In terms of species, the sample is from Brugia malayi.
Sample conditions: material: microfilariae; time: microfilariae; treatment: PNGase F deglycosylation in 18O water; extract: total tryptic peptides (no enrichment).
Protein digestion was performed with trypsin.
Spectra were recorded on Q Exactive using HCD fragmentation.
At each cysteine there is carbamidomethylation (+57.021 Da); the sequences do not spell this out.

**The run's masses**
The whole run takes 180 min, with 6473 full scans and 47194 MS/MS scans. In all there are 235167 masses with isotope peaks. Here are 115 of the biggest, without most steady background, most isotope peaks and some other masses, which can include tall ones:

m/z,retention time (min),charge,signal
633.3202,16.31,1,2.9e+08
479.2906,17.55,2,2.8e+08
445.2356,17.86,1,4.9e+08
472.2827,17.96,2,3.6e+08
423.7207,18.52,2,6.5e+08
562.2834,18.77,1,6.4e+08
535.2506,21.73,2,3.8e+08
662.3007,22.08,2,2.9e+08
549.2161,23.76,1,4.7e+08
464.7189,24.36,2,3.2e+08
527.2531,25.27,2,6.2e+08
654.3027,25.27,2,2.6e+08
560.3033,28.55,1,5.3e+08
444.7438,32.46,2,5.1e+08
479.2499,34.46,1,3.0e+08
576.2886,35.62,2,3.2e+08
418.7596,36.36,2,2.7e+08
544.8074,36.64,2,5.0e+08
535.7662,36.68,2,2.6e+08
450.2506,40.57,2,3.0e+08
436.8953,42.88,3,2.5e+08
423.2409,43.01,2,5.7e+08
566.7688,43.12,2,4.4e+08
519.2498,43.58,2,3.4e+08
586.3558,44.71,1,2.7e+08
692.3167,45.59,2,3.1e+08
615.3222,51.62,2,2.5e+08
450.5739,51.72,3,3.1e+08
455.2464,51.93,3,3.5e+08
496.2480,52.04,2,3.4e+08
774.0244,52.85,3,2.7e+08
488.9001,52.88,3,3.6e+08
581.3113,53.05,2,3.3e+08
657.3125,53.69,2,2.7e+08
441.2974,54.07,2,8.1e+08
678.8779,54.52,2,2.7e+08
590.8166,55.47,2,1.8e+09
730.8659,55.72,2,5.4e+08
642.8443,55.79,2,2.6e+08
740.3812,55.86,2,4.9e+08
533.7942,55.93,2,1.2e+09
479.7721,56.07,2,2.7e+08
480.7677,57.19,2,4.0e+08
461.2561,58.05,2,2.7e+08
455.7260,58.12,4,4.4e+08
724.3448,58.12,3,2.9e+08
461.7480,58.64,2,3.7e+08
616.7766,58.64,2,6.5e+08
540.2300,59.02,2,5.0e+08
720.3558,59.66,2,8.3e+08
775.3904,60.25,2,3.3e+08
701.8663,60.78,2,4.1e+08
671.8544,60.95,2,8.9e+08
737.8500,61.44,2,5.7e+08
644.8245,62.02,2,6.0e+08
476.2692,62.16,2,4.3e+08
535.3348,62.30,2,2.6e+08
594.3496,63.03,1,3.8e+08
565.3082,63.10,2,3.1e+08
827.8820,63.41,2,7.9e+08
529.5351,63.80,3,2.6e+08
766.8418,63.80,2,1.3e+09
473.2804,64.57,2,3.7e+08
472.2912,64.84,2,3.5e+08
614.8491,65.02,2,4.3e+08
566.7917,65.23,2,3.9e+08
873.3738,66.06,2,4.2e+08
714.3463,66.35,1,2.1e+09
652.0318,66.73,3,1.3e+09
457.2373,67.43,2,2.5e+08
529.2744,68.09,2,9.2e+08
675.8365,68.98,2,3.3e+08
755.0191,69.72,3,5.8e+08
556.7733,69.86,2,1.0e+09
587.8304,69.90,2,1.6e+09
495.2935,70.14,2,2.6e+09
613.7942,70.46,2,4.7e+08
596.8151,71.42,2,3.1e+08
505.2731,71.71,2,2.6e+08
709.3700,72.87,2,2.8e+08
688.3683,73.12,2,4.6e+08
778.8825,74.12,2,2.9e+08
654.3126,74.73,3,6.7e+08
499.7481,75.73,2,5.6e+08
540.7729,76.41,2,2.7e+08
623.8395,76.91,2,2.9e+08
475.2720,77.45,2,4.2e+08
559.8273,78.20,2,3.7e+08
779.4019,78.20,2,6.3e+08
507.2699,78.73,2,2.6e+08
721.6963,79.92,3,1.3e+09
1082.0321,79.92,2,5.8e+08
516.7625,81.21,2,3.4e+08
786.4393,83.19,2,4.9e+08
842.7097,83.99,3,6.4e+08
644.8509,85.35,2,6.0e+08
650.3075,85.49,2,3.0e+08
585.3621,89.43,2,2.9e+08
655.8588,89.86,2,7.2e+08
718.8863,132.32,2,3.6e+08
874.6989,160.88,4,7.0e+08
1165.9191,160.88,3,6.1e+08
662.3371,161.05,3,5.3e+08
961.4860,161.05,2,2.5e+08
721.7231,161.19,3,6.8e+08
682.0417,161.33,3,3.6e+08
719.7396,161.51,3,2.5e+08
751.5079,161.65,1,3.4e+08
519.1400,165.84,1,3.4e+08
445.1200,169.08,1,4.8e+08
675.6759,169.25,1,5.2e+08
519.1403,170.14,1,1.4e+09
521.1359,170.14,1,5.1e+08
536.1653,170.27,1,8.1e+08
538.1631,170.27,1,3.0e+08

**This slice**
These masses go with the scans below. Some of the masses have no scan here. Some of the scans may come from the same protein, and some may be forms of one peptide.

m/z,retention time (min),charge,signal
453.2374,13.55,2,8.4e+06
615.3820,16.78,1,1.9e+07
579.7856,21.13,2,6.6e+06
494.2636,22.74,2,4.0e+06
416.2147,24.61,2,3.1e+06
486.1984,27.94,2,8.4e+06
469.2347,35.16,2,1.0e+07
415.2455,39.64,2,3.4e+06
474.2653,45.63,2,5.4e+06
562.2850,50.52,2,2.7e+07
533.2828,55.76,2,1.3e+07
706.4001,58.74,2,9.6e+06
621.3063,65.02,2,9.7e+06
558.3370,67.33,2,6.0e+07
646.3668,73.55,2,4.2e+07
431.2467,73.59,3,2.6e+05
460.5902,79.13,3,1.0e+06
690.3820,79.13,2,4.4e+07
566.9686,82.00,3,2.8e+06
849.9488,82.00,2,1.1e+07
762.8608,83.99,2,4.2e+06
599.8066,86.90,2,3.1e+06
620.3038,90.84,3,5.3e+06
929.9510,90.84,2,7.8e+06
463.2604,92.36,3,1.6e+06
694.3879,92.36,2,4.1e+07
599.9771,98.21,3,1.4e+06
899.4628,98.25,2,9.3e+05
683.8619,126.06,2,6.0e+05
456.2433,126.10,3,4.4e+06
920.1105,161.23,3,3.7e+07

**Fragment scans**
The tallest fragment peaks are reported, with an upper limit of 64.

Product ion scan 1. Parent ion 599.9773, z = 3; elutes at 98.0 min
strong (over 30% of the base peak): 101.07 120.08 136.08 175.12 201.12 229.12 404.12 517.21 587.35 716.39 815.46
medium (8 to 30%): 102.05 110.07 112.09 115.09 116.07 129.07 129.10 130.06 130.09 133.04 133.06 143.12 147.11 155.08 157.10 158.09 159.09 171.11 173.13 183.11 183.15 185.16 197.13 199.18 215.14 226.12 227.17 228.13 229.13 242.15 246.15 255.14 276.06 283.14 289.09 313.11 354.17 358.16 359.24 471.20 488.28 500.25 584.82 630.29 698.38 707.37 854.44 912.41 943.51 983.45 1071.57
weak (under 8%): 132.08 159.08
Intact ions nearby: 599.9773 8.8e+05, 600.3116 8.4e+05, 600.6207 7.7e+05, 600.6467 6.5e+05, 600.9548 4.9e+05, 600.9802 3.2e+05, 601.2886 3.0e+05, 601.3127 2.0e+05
Match: DCQLLPGAGAVEVELAR (99%)
Source protein: T-complex protein 1 subunit theta (bma-cct-8, A0A0J9Y538)
Marked peaks:
175.12 y1
246.15 y2
359.24 y3
488.28 y4
587.35 y5
716.39 y6
815.46 y7
943.51 y9
1071.57 y11
584.82 y12^2
276.06 b2
404.12 b3
517.21 b4
630.29 b5
912.41 b9
983.45 b10
158.09 y1-17
229.13 y2-17
698.38 y6-18
226.12 int PGA
228.13 int GAV
283.14 int PGAG
354.17 int PGAGA
358.16 int EVE
101.07 imm. Q
102.05 imm. E
112.09 imm. R-17
133.04 imm. C(cam)

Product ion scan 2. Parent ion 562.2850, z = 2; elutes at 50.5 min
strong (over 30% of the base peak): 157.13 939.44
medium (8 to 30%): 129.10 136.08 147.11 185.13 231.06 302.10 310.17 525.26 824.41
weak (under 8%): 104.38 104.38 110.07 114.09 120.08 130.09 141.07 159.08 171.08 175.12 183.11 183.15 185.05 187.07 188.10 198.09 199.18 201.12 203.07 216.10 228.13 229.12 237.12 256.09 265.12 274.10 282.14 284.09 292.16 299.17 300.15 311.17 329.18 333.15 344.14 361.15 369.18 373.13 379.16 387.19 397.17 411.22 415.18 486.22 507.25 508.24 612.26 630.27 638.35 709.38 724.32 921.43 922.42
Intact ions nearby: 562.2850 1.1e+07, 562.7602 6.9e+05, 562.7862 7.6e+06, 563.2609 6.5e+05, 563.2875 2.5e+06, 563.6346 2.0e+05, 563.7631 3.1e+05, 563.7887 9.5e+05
Match: AIDDAINTYK (99%)
Source protein: T-complex protein 1 subunit theta (bma-cct-8, A0A0J9Y538)
Marked peaks:
147.11 y1
310.17 y2
411.22 y3
525.26 y4
638.35 y5
709.38 y6
824.41 y7
939.44 y8
185.13 b2
300.15 b3
415.18 b4
486.22 b5
129.10 y1-18
130.09 y1-17
292.16 y2-18
507.25 y4-18
508.24 y4-17
921.43 y8-18
922.42 y8-17
282.14 b3-18
397.17 b4-18
157.13 a2
387.19 a4
159.08 int DA-28
187.07 int DA
188.10 int NT-28
198.09 int NT-18
201.12 int ID-28
203.07 int DD-28
216.10 int NT
228.13 int IN
229.12 int ID
231.06 int DD
237.12 int TY-28
265.12 int TY
299.17 int AIN
302.10 int DDA
311.17 int INT-18
329.18 int INT
344.14 int IDD
361.15 int NTY-18
379.16 int NTY
136.08 imm. Y

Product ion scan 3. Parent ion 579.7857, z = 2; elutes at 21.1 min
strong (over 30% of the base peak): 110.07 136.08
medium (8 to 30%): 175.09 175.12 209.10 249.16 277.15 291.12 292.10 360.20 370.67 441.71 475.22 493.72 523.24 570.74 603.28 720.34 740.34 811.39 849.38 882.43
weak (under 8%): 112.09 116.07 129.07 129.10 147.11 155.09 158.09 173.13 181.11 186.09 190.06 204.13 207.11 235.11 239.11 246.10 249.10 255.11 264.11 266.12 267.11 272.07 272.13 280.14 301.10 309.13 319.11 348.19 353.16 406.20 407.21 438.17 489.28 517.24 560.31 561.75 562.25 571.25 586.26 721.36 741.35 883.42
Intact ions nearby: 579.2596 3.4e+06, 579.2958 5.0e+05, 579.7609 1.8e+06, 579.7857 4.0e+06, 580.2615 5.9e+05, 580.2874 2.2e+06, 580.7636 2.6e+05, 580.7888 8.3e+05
Match: IYAAHQDGQR (99%)
Source protein: T-complex protein 1 subunit theta (bma-cct-8, A0A0J9Y538)
Marked peaks:
175.12 y1
360.20 y3
475.22 y4
603.28 y5
740.34 y6
370.67 y6^2
406.20 y7^2
441.71 y8^2
523.24 y9^2
277.15 b2
348.19 b3
158.09 y1-17
249.16 a2
181.11 int AH-28
186.09 int GQ
207.11 int YA-28
209.10 int AH
235.11 int YA
266.12 int HQ
280.14 int AAH
438.17 int HQDG
110.07 imm. H
112.09 imm. R-17
136.08 imm. Y

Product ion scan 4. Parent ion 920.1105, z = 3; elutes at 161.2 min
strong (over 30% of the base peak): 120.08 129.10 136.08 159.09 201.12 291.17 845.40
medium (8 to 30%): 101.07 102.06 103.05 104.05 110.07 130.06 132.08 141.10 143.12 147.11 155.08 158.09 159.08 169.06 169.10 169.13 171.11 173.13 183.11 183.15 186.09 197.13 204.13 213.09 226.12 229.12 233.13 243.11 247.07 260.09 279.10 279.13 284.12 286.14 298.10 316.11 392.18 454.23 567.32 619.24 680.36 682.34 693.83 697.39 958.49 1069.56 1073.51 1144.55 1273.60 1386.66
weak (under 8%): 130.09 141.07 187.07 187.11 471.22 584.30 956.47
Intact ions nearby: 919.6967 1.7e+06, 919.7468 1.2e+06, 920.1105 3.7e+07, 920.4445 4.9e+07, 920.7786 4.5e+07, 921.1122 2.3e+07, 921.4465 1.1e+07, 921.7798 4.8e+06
Match: NAGIDLLSGDIMDAVEADIYDLYSGK (99%)
Source protein: T-complex protein 1 subunit theta (bma-cct-8, A0A0J9Y538)
Marked peaks:
147.11 y1
204.13 y2
291.17 y3
454.23 y4
567.32 y5
682.34 y6
845.40 y7
958.49 y8
1073.51 y9
1144.55 y10
1273.60 y11
186.09 b2
243.11 b3
471.22 b5
584.30 b6
697.39 b7
956.47 b10
1069.56 b11
1386.66 b14
129.10 y1-18
130.09 y1-17
187.11 y2-17
169.06 b2-17
680.36 b7-17
158.09 a2
143.12 int GI-28
159.08 int DA-28
171.11 int GI
173.13 int LS-28
183.11 int LS-18
187.07 int DA
201.12 int LS
229.12 int ID
247.07 int MD
260.09 int SGD
279.10 int YD
286.14 int GID
298.10 int EAD-18
316.11 int EAD
392.18 int DIY
102.06 imm. E
104.05 imm. M
136.08 imm. Y

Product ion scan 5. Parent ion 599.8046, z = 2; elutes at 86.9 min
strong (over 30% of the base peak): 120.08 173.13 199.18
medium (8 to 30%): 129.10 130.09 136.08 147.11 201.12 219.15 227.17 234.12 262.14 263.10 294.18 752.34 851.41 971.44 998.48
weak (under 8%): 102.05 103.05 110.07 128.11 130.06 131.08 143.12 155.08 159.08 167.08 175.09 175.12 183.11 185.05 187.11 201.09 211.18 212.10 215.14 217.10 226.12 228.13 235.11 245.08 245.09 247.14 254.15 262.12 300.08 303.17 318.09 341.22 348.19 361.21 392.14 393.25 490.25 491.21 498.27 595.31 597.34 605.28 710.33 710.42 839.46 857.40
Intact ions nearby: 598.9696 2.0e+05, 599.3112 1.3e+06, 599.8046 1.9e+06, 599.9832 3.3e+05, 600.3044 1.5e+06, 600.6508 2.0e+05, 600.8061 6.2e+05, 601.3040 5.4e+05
Match: SLFVFDEVDK (99%)
Source protein: Torsin (Bm6374, A0A0H5SHH5)
Marked peaks:
147.11 y1
262.14 y2
361.21 y3
490.25 y4
605.28 y5
752.34 y6
851.41 y7
998.48 y8
201.12 b2
348.19 b3
129.10 y1-18
130.09 y1-17
183.11 b2-18
173.13 a2
219.15 int FV-28
235.11 int FD-28
245.08 int DE
247.14 int FV
263.10 int FD
392.14 int FDE
491.21 int VFDE
102.05 imm. E
120.08 imm. F

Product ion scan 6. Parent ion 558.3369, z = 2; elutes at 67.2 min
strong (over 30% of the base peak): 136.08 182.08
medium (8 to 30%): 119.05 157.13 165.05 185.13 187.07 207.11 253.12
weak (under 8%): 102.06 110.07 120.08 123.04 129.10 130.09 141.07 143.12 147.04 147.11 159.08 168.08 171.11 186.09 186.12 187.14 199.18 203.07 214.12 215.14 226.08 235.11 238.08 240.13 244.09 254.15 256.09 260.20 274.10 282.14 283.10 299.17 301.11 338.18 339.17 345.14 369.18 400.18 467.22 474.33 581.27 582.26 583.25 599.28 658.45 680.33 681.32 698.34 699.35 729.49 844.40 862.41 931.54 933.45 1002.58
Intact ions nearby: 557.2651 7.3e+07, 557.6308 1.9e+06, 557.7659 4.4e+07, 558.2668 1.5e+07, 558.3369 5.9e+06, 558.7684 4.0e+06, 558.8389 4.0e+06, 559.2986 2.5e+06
Match: LASDAAITILK (90%)
Source protein: T-complex protein 1 subunit theta (bma-cct-8, A0A0J9Y538)
Marked peaks:
147.11 y1
260.20 y2
474.33 y4
658.45 y6
729.49 y7
931.54 y9
1002.58 y10
185.13 b2
129.10 y1-18
130.09 y1-17
254.15 b3-18
369.18 b4-18
157.13 a2

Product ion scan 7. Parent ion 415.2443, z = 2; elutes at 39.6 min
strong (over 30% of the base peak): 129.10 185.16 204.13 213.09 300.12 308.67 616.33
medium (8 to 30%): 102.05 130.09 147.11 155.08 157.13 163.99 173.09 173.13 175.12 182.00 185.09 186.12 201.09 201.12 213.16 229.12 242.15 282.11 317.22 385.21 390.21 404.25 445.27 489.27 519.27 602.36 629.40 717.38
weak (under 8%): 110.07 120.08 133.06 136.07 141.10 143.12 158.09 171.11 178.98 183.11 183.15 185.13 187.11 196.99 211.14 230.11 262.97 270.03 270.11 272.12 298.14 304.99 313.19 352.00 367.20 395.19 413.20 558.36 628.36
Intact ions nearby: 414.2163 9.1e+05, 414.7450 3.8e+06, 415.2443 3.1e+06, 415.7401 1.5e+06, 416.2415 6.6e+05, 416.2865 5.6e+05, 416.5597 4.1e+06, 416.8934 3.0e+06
Match: AEALGALGK (90%)
Source protein: Bm7328 (Bm7328, A0A0H5S7E8)
Marked peaks:
147.11 y1
204.13 y2
317.22 y3
445.27 y5
558.36 y6
629.40 y7
201.09 b2
272.12 b3
385.21 b4
129.10 y1-18
130.09 y1-17
186.12 y2-18
187.11 y2-17
367.20 b4-18
173.09 a2
242.15 int ALG
313.19 int ALGA
102.05 imm. E

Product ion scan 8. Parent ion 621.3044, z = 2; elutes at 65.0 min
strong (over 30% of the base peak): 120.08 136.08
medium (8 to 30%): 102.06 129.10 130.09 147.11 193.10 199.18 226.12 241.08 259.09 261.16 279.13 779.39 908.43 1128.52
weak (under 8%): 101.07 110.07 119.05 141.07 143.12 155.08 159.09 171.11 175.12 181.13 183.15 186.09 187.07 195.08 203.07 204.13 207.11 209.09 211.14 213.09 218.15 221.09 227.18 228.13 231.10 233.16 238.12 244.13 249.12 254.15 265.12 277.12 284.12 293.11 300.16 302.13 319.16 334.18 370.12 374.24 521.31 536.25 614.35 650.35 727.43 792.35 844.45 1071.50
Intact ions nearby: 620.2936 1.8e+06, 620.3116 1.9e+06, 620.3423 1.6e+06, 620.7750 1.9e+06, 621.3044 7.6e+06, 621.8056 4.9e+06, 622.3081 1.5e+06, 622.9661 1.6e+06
Match: LGYEEEFLNK (99%)
Source protein: Bm7328 (Bm7328, A0A0H5S7E8)
Marked peaks:
147.11 y1
261.16 y2
374.24 y3
521.31 y4
650.35 y5
779.39 y6
908.43 y7
1071.50 y8
536.25 y8^2
1128.52 y9
171.11 b2
334.18 b3
129.10 y1-18
130.09 y1-17
244.13 y2-17
143.12 a2
193.10 int GY-28
221.09 int GY
228.13 int LN
231.10 int EE-28
241.08 int EE-18
249.12 int EF-28
259.09 int EE
265.12 int YE-28
277.12 int EF
293.11 int YE
102.06 imm. E
120.08 imm. F
136.08 imm. Y

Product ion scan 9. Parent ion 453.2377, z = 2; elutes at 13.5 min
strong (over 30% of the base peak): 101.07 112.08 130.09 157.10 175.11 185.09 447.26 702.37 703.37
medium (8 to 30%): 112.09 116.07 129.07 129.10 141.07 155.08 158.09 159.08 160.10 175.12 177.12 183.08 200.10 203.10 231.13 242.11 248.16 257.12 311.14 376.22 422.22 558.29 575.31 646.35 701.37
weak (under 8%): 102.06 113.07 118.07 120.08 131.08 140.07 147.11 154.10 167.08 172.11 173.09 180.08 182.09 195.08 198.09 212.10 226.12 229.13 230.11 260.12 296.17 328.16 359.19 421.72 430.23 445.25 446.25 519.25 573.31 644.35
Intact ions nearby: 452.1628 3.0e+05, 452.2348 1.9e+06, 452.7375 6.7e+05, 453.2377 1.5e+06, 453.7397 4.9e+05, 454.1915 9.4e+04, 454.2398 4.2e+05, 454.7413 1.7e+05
Match: TTGAQAQAR isolated at M+2 (99%)
Source protein: T-complex protein 1 subunit theta (bma-cct-8, A0A0J9Y538)
Marked peaks:
175.12 y1
445.25 y4
573.31 y5
644.35 y6
701.37 y7
203.10 b2
260.12 b3
158.09 y1-17
229.13 y2-17
185.09 b2-18
242.11 b3-18
175.11 a2
212.10 int TGA-18
230.11 int TGA
257.12 int GAQ
328.16 int QAQ
101.07 imm. Q
112.09 imm. R-17
702.37 y7 M+1
703.37 y7 M+2

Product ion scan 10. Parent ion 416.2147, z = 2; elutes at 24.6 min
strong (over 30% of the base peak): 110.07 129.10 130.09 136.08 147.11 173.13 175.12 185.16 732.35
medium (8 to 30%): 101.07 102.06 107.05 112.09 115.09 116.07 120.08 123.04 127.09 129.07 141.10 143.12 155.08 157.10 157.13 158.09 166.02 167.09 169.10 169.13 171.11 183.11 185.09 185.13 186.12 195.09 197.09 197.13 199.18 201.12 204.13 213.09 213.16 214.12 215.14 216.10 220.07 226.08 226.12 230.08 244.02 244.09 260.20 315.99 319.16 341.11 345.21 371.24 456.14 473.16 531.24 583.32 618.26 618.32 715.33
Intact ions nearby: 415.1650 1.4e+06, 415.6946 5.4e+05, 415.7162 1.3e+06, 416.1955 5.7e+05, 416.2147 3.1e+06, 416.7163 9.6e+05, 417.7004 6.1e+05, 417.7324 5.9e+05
Match: VNENDIK (95%)
Source protein: Uridine diphosphate glucose pyrophosphatase NUDT14 (Bm1_50645, A0A0H5S8U0)
Marked peaks:
147.11 y1
260.20 y2
732.35 y6
214.12 b2
129.10 y1-18
130.09 y1-17
715.33 y6-17
197.09 b2-17
186.12 a2
473.16 int NEND
102.06 imm. E

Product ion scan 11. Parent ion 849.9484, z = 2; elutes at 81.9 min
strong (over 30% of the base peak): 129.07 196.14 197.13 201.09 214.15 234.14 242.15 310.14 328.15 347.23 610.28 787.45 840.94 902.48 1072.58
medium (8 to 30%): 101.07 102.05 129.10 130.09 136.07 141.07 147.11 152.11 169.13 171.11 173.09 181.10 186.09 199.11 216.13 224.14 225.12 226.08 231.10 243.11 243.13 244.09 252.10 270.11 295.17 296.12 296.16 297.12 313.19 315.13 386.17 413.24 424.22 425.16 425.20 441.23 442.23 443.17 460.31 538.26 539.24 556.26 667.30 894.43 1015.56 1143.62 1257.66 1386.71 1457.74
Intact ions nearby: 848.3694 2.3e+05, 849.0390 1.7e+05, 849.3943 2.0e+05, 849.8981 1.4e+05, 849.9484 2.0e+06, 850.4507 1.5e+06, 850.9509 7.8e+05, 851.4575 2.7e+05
Match: QIAENAGLDPTEILSK (99%)
Source protein: T-complex protein 1 subunit theta (bma-cct-8, A0A0J9Y538)
Marked peaks:
147.11 y1
234.14 y2
347.23 y3
460.31 y4
787.45 y7
902.48 y8
1015.56 y9
1072.58 y10
1143.62 y11
1257.66 y12
1386.71 y13
1457.74 y14
242.15 b2
313.19 b3
442.23 b4
129.10 y1-18
130.09 y1-17
216.13 y2-18
224.14 b2-18
225.12 b2-17
295.17 b3-18
296.16 b3-17
424.22 b4-18
425.20 b4-17
538.26 b5-18
539.24 b5-17
610.28 b6-17
667.30 b7-17
894.43 b9-18
101.07 a1
214.15 a2
840.94 p-18^2
129.07 int AG
171.11 int GL
173.09 int AE-28
181.10 int PT-18
186.09 int NA
199.11 int PT
201.09 int AE
226.08 int EN-18
231.10 int TE
243.11 int NAG
243.13 int EI
244.09 int EN
297.12 int AEN-18
310.14 int PTE-18
315.13 int AEN
328.15 int PTE
386.17 int AENA
441.23 int PTEI
443.17 int DPTE
102.05 imm. E

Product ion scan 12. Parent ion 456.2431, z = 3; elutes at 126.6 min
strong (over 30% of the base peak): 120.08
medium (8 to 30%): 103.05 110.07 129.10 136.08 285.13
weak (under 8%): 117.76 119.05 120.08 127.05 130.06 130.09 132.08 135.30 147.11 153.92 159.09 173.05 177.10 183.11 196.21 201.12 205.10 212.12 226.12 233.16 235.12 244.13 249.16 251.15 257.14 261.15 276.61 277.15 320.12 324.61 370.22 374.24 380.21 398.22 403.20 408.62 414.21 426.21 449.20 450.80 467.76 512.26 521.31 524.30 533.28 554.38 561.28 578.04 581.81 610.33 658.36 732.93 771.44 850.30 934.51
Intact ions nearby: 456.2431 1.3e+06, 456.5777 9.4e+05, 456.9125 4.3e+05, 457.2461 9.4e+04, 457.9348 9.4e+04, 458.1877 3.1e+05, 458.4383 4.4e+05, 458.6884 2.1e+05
Match: FGDLYIHFLNK (99%)
Source protein: T-complex protein 1 subunit theta (bma-cct-8, A0A0J9Y538)
Marked peaks:
147.11 y1
261.15 y2
374.24 y3
521.31 y4
658.36 y5
771.44 y6
934.51 y7
467.76 y7^2
524.30 y8^2
581.81 y9^2
610.33 y10^2
205.10 b2
320.12 b3
129.10 y1-18
130.09 y1-17
244.13 y2-17
177.10 a2
173.05 int GD
249.16 int LY-28
251.15 int IH
257.14 int HF-28
277.15 int LY
285.13 int HF
398.22 int IHF
414.21 int YIH
449.20 int GDLY
512.26 int HFLN
561.28 int YIHF
110.07 imm. H
120.08 imm. F
136.08 imm. Y

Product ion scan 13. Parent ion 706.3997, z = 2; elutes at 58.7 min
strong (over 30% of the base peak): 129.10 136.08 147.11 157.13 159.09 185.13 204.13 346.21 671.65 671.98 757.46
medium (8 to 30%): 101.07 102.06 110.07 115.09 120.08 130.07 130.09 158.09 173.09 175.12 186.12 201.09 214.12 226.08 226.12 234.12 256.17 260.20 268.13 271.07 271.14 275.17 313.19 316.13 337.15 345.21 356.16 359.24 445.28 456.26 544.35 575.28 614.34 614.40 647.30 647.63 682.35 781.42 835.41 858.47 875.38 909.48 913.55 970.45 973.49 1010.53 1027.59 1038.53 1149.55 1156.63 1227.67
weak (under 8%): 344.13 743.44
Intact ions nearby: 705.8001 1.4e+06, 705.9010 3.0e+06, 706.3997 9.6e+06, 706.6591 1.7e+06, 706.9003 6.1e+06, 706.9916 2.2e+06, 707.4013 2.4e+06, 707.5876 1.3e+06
Match: ALAENGVNVVVAAGK (99%)
Source protein: T-complex protein 1 subunit theta (bma-cct-8, A0A0J9Y538)
Marked peaks:
147.11 y1
204.13 y2
275.17 y3
346.21 y4
445.28 y5
544.35 y6
757.46 y8
913.55 y10
1027.59 y11
1156.63 y12
1227.67 y13
614.34 y13^2
185.13 b2
256.17 b3
129.10 y1-18
130.09 y1-17
186.12 y2-18
157.13 a2
271.14 int NGV
313.19 int VNV
102.06 imm. E

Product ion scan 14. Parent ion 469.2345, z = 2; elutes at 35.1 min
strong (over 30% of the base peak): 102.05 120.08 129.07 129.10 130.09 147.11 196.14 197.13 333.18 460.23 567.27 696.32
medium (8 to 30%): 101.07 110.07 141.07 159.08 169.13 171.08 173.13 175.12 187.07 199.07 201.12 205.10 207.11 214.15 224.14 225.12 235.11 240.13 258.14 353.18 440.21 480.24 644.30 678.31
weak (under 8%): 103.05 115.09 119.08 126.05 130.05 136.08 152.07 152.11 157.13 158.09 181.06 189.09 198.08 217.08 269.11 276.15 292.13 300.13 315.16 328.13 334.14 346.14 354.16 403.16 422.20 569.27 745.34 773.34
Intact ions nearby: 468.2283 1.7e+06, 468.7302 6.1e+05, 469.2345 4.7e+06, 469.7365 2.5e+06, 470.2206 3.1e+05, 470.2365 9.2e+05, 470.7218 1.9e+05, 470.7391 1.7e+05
Match: QIESFGEK (99%)
Source protein: T-complex protein 1 subunit theta (bma-cct-8, A0A0J9Y538)
Marked peaks:
147.11 y1
276.15 y2
333.18 y3
480.24 y4
567.27 y5
696.32 y6
129.10 y1-18
130.09 y1-17
258.14 y2-18
315.16 y3-18
678.31 y6-18
224.14 b2-18
225.12 b2-17
353.18 b3-18
354.16 b3-17
440.21 b4-18
644.30 b6-18
773.34 b7-18
101.07 a1
214.15 a2
460.23 p-18^2
159.08 int GE-28
187.07 int GE
189.09 int ES-28
199.07 int ES-18
205.10 int FG
207.11 int SF-28
217.08 int ES
235.11 int SF
292.13 int SFG
334.14 int FGE
102.05 imm. E
120.08 imm. F

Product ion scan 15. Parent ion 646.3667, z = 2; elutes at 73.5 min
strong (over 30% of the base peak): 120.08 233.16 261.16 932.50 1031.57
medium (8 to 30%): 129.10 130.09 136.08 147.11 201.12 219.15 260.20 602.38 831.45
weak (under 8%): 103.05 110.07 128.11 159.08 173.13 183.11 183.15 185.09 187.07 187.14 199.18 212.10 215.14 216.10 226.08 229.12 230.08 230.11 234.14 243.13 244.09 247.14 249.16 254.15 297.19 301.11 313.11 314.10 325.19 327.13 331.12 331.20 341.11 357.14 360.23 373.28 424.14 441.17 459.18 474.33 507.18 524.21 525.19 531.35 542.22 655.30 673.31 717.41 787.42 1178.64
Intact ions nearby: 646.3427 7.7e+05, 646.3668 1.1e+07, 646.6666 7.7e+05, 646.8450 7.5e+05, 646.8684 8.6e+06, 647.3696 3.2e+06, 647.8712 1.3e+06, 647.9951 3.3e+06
Match: LFVTNDAGTILK (99%)
Source protein: T-complex protein 1 subunit theta (bma-cct-8, A0A0J9Y538)
Marked peaks:
147.11 y1
260.20 y2
373.28 y3
474.33 y4
531.35 y5
602.38 y6
717.41 y7
831.45 y8
932.50 y9
1031.57 y10
1178.64 y11
261.16 b2
360.23 b3
129.10 y1-18
130.09 y1-17
673.31 b6-17
233.16 a2
159.08 int GT
173.13 int VT-28
183.11 int VT-18
187.07 int DA
187.14 int TI-28
201.12 int VT
212.10 int AGT-18
215.14 int TI
216.10 int TN
219.15 int FV-28
230.08 int ND
230.11 int AGT
244.09 int DAG
247.14 int FV
301.11 int NDA
313.11 int TND-18
331.12 int TND
120.08 imm. F

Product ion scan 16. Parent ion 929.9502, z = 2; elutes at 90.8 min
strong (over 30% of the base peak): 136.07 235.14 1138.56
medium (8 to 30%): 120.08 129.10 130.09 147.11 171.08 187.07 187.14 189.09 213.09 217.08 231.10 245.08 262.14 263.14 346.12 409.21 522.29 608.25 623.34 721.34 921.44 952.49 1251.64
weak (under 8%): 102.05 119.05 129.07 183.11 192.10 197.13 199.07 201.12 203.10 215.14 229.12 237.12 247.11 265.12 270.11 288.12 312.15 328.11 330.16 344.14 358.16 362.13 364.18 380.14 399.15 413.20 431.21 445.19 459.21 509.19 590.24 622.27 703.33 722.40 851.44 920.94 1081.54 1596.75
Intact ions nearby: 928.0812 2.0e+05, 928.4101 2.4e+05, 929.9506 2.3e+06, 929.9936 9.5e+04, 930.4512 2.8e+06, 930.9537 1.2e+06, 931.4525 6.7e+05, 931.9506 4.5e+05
Match: VYTDEIGETEVTIFDK (99%)
Source protein: T-complex protein 1 subunit theta (bma-cct-8, A0A0J9Y538)
Marked peaks:
147.11 y1
262.14 y2
409.21 y3
522.29 y4
623.34 y5
722.40 y6
851.44 y7
952.49 y8
1081.54 y9
1138.56 y10
1251.64 y11
1596.75 y14
263.14 b2
364.18 b3
608.25 b5
721.34 b6
129.10 y1-18
130.09 y1-17
590.24 b5-18
703.33 b6-18
235.14 a2
920.94 p-18^2
183.11 int VT-18
187.07 int GE
187.14 int TI-28
189.09 int TD-28
197.13 int TI-18
199.07 int TD-18
201.12 int VT
203.10 int ET-28
213.09 int ET-18
215.14 int TI
217.08 int TD
229.12 int EV
231.10 int ET
237.12 int YT-28
245.08 int DE
247.11 int YT-18
265.12 int YT
270.11 int GET-18
288.12 int GET
312.15 int TEV-18
328.11 int TDE-18
330.16 int TEV
346.12 int TDE
358.16 int DEI
362.13 int YTD-18
380.14 int YTD
431.21 int TEVT
459.21 int TDEI
509.19 int YTDE
102.05 imm. E
120.08 imm. F
136.07 imm. Y
921.44 p-18^2 M+1

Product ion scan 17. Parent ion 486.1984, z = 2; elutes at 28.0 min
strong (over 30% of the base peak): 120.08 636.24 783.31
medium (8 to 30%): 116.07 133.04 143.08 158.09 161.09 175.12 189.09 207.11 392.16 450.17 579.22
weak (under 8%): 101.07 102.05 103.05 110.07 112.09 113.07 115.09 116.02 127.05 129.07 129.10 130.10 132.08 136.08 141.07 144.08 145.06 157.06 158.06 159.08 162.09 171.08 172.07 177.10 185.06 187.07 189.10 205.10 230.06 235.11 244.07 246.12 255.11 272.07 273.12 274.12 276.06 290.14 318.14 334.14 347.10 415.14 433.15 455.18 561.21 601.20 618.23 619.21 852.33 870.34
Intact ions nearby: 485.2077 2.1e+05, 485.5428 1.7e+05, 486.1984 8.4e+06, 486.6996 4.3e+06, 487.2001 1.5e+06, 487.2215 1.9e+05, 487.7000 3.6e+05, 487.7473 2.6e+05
Match: TSFGECDR (99%)
Source protein: T-complex protein 1 subunit theta (bma-cct-8, A0A0J9Y538)
Marked peaks:
175.12 y1
290.14 y2
450.17 y3
579.22 y4
636.24 y5
783.31 y6
392.16 y6^2
870.34 y7
189.09 b2
158.09 y1-17
273.12 y2-17
433.15 y3-17
561.21 y4-18
618.23 y5-18
619.21 y5-17
852.33 y7-18
171.08 b2-18
318.14 b3-18
161.09 a2
159.08 int GE-28
177.10 int FG-28
187.07 int GE
205.10 int FG
207.11 int SF-28
235.11 int SF
276.06 int CD
334.14 int FGE
347.10 int GEC
102.05 imm. E
112.09 imm. R-17
120.08 imm. F
133.04 imm. C(cam)

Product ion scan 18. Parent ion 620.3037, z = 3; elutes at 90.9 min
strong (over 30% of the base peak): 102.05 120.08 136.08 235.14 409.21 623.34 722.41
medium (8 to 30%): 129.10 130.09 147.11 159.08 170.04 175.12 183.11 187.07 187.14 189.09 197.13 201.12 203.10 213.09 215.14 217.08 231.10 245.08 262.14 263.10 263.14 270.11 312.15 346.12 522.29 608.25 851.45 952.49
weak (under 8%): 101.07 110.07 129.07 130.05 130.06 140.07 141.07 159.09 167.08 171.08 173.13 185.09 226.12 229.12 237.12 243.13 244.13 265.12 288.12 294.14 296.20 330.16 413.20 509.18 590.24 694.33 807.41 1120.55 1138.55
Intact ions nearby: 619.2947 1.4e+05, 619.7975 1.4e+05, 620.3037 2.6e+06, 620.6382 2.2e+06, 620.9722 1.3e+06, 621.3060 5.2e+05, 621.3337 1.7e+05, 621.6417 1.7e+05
Same neutral mass as scan 16, at another charge and at about the same time. Recurring here: that scan's y2, y3, y4, y5, y6, y7, y8 and y10.
Match: VYTDEIGETEVTIFDK (99%)
Source protein: T-complex protein 1 subunit theta (bma-cct-8, A0A0J9Y538)
Marked peaks:
147.11 y1
262.14 y2
409.21 y3
522.29 y4
623.34 y5
722.41 y6
851.45 y7
952.49 y8
1138.55 y10
263.14 b2
608.25 b5
129.10 y1-18
130.09 y1-17
244.13 y2-18
1120.55 y10-18
590.24 b5-18
235.14 a2
159.08 int GE-28
173.13 int VT-28
183.11 int VT-18
187.07 int GE
187.14 int TI-28
189.09 int TD-28
197.13 int TI-18
201.12 int VT
203.10 int ET-28
213.09 int ET-18
215.14 int TI
217.08 int TD
229.12 int EV
231.10 int ET
237.12 int YT-28
243.13 int EI
245.08 int DE
263.10 int FD
265.12 int YT
270.11 int GET-18
288.12 int GET
312.15 int TEV-18
330.16 int TEV
346.12 int TDE
509.18 int YTDE
102.05 imm. E
120.08 imm. F
136.08 imm. Y

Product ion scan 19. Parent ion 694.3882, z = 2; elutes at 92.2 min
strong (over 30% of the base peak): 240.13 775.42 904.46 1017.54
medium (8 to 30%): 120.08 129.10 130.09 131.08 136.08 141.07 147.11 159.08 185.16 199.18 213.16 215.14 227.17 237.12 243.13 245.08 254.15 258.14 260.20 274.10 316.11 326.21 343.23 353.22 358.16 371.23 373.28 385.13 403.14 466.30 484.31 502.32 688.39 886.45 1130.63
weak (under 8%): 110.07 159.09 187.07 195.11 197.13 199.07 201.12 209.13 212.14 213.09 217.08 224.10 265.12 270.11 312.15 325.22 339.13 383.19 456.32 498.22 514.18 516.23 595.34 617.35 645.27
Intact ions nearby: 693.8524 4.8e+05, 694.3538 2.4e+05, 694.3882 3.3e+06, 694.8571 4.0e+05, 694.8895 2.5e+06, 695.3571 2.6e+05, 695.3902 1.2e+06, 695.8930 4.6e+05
Match: GTVLLESADELLK (99%)
Source protein: T-complex protein 1 subunit theta (bma-cct-8, A0A0J9Y538)
Marked peaks:
147.11 y1
260.20 y2
373.28 y3
502.32 y4
617.35 y5
688.39 y6
775.42 y7
904.46 y8
1017.54 y9
1130.63 y10
159.08 b2
258.14 b3
371.23 b4
484.31 b5
886.45 b9
129.10 y1-18
130.09 y1-17
141.07 b2-18
240.13 b3-18
353.22 b4-18
466.30 b5-18
595.34 b6-18
131.08 a2
343.23 a4
456.32 a5
185.16 int VL-28
187.07 int AD
199.07 int ES-18
199.18 int LL-28
201.12 int TV
213.16 int VL
215.14 int LE-28
217.08 int ES
227.17 int LL
243.13 int LE
245.08 int DE
274.10 int SAD
316.11 int ADE
358.16 int DEL
403.14 int ESAD

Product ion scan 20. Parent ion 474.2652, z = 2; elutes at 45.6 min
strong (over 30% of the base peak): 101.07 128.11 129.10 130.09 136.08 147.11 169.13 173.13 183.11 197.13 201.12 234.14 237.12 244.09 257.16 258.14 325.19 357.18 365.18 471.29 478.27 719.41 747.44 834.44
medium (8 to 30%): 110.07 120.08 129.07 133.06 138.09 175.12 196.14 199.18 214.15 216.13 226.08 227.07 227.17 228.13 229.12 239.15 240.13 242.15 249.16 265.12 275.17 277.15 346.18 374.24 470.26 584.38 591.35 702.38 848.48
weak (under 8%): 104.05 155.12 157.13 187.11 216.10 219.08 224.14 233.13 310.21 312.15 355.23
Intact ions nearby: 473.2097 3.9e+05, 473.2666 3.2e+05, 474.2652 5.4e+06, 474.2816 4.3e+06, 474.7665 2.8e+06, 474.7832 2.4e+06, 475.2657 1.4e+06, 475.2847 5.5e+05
Match: IDQIIMSK (99%)
Source protein: T-complex protein 1 subunit theta (bma-cct-8, A0A0J9Y538)
Marked peaks:
147.11 y1
234.14 y2
365.18 y3
478.27 y4
591.35 y5
719.41 y6
834.44 y7
229.12 b2
357.18 b3
470.26 b4
129.10 y1-18
130.09 y1-17
216.13 y2-18
702.38 y6-17
201.12 a2
355.23 int QII
101.07 imm. Q
104.05 imm. M
Another precursor seems to contribute: VTYLPVQK/2 at m/z 474.28, with y2 275.17, y3 374.24, y4 471.29, y5 584.38, y6 747.44, y7 848.48

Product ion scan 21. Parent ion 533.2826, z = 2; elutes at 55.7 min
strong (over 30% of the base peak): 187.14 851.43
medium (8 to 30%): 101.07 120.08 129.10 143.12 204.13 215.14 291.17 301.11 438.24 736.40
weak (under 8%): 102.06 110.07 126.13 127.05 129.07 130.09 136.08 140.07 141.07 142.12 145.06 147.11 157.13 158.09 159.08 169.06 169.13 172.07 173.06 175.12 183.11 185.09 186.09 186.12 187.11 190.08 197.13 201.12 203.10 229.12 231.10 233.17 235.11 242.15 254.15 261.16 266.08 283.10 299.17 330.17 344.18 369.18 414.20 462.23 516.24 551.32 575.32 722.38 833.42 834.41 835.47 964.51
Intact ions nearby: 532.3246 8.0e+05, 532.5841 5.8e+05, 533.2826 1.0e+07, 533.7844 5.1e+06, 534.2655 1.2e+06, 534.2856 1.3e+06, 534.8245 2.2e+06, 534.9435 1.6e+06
Match: TELFISAER (90%)
Source protein: Torsin (Bm6374, A0A0H5SHH5)
Marked peaks:
175.12 y1
462.23 y4
575.32 y5
722.38 y6
835.47 y7
964.51 y8
231.10 b2
344.18 b3
158.09 y1-17
203.10 a2
102.06 imm. E
120.08 imm. F

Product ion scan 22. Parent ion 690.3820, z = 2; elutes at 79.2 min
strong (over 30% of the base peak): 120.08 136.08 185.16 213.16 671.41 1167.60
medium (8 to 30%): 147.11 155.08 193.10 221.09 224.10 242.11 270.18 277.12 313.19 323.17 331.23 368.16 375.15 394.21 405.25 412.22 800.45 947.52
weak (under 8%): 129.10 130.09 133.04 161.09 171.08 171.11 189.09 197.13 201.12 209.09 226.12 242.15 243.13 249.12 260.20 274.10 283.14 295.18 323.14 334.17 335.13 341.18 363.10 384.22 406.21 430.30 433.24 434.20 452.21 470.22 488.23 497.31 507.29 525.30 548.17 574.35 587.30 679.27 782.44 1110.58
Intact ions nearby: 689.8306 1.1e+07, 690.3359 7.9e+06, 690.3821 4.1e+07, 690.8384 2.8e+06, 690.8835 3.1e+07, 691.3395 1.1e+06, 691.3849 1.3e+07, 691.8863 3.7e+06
Match: VIGYFEPGSVALK (99%)
Source protein: Calsequestrin (bma-csq-1, A0A0H5SQK7)
Marked peaks:
147.11 y1
260.20 y2
331.23 y3
430.30 y4
574.35 y6
671.41 y7
800.45 y8
947.52 y9
1110.58 y10
1167.60 y11
213.16 b2
270.18 b3
433.24 b4
129.10 y1-18
130.09 y1-17
782.44 y8-18
185.16 a2
405.25 a4
155.08 int PG
171.11 int IG
193.10 int GY-28
221.09 int GY
224.10 int PGS-18
242.11 int PGS
249.12 int FE-28
277.12 int FE
334.17 int IGY
341.18 int PGSV
368.16 int GYF
412.22 int PGSVA
525.30 int PGSVAL
120.08 imm. F
136.08 imm. Y
Another precursor seems to contribute: TSADIVISDCGQL/2 at m/z 689.83, with b2 189.09, b4 375.15, b5 488.23, b6 587.30, y6 679.27

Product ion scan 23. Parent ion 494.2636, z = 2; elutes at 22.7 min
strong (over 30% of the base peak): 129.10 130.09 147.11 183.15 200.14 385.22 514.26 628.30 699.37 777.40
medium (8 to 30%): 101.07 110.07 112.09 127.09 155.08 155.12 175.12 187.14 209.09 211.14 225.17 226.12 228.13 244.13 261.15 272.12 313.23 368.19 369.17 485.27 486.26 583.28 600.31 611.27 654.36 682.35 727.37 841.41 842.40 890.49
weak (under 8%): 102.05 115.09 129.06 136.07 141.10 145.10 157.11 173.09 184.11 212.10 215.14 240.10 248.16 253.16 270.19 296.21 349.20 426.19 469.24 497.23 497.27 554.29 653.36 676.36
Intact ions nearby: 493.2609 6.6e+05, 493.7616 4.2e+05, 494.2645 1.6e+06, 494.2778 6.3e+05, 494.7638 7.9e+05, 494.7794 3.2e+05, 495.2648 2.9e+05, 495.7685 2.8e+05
Match: RLDENVNK (99%)
Source protein: Uridine diphosphate glucose pyrophosphatase NUDT14 (Bm1_50645, A0A0H5S8U0)
Marked peaks:
147.11 y1
261.15 y2
270.19 b2
385.22 b3
514.26 b4
628.30 b5
727.37 b6
841.41 b7
129.10 y1-18
130.09 y1-17
244.13 y2-17
253.16 b2-17
368.19 b3-17
497.23 b4-17
611.27 b5-17
486.26 a4
600.31 a5
699.37 a6
102.05 imm. E
112.09 imm. R-17

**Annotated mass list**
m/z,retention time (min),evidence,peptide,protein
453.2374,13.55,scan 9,TTGAQAQAR isolated at M+2,bma-cct-8
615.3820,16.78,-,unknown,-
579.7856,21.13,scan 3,IYAAHQDGQR,bma-cct-8
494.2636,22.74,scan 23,RLDENVNK,Uridine diphosphate glucose pyrophosphatase NUDT14 (A0A0H5S8U0)
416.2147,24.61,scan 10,VNENDIK,Uridine diphosphate glucose pyrophosphatase NUDT14 (A0A0H5S8U0)
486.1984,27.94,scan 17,TSFGECDR,bma-cct-8
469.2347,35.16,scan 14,QIESFGEK,bma-cct-8
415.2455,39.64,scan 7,AEALGALGK,Bm7328 (A0A0H5S7E8)
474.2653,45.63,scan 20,IDQIIMSK,bma-cct-8
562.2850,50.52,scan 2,AIDDAINTYK,bma-cct-8
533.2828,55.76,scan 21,TELFISAER,Torsin (A0A0H5SHH5)
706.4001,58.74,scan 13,ALAENGVNVVVAAGK,bma-cct-8
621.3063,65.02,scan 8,LGYEEEFLNK,Bm7328 (A0A0H5S7E8)
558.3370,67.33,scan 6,LASDAAITILK,bma-cct-8
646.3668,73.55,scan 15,LFVTNDAGTILK,bma-cct-8
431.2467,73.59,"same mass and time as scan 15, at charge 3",LFVTNDAGTILK,bma-cct-8
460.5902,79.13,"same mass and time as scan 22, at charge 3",VIGYFEPGSVALK,bma-csq-1
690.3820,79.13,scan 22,VIGYFEPGSVALK,bma-csq-1
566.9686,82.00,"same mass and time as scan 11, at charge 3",QIAENAGLDPTEILSK,bma-cct-8
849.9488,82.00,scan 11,QIAENAGLDPTEILSK,bma-cct-8
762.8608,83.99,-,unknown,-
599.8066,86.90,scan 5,SLFVFDEVDK,Torsin (A0A0H5SHH5)
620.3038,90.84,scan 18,VYTDEIGETEVTIFDK,bma-cct-8
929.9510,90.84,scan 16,VYTDEIGETEVTIFDK,bma-cct-8
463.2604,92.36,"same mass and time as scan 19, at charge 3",GTVLLESADELLK,bma-cct-8
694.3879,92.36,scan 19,GTVLLESADELLK,bma-cct-8
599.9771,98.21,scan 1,DCQLLPGAGAVEVELAR,bma-cct-8
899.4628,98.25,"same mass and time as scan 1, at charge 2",DCQLLPGAGAVEVELAR,bma-cct-8
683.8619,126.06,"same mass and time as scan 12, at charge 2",FGDLYIHFLNK,bma-cct-8
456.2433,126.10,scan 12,FGDLYIHFLNK,bma-cct-8
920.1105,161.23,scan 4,NAGIDLLSGDIMDAVEADIYDLYSGK,bma-cct-8

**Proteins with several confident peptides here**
- Scans 1, 2, 3, 4, 6, 9, 11, 12, 13, 14, 15, 16, 17, 18, 19 and 20: 15 peptides of T-complex protein 1 subunit theta (bma-cct-8, A0A0J9Y538). These scans cover residues 62-73, 255-267, 282-307, 327-335, 342-365, 391-400, 405-429, 451-502 and 508-526 of its 546 residues.
- Scans 5 and 21: 2 peptides of Torsin (Bm6374, A0A0H5SHH5). These scans cover residues 170-179 and 330-338 of its 354 residues.
- Scans 7 and 8: 2 peptides of Bm7328 (Bm7328, A0A0H5S7E8). These scans cover residues 81-90 and 156-164 of its 350 residues.
- Scans 10 and 23: 2 peptides of Uridine diphosphate glucose pyrophosphatase NUDT14 (Bm1_50645, A0A0H5S8U0). These scans cover residues 77-84 and 132-138 of its 216 residues.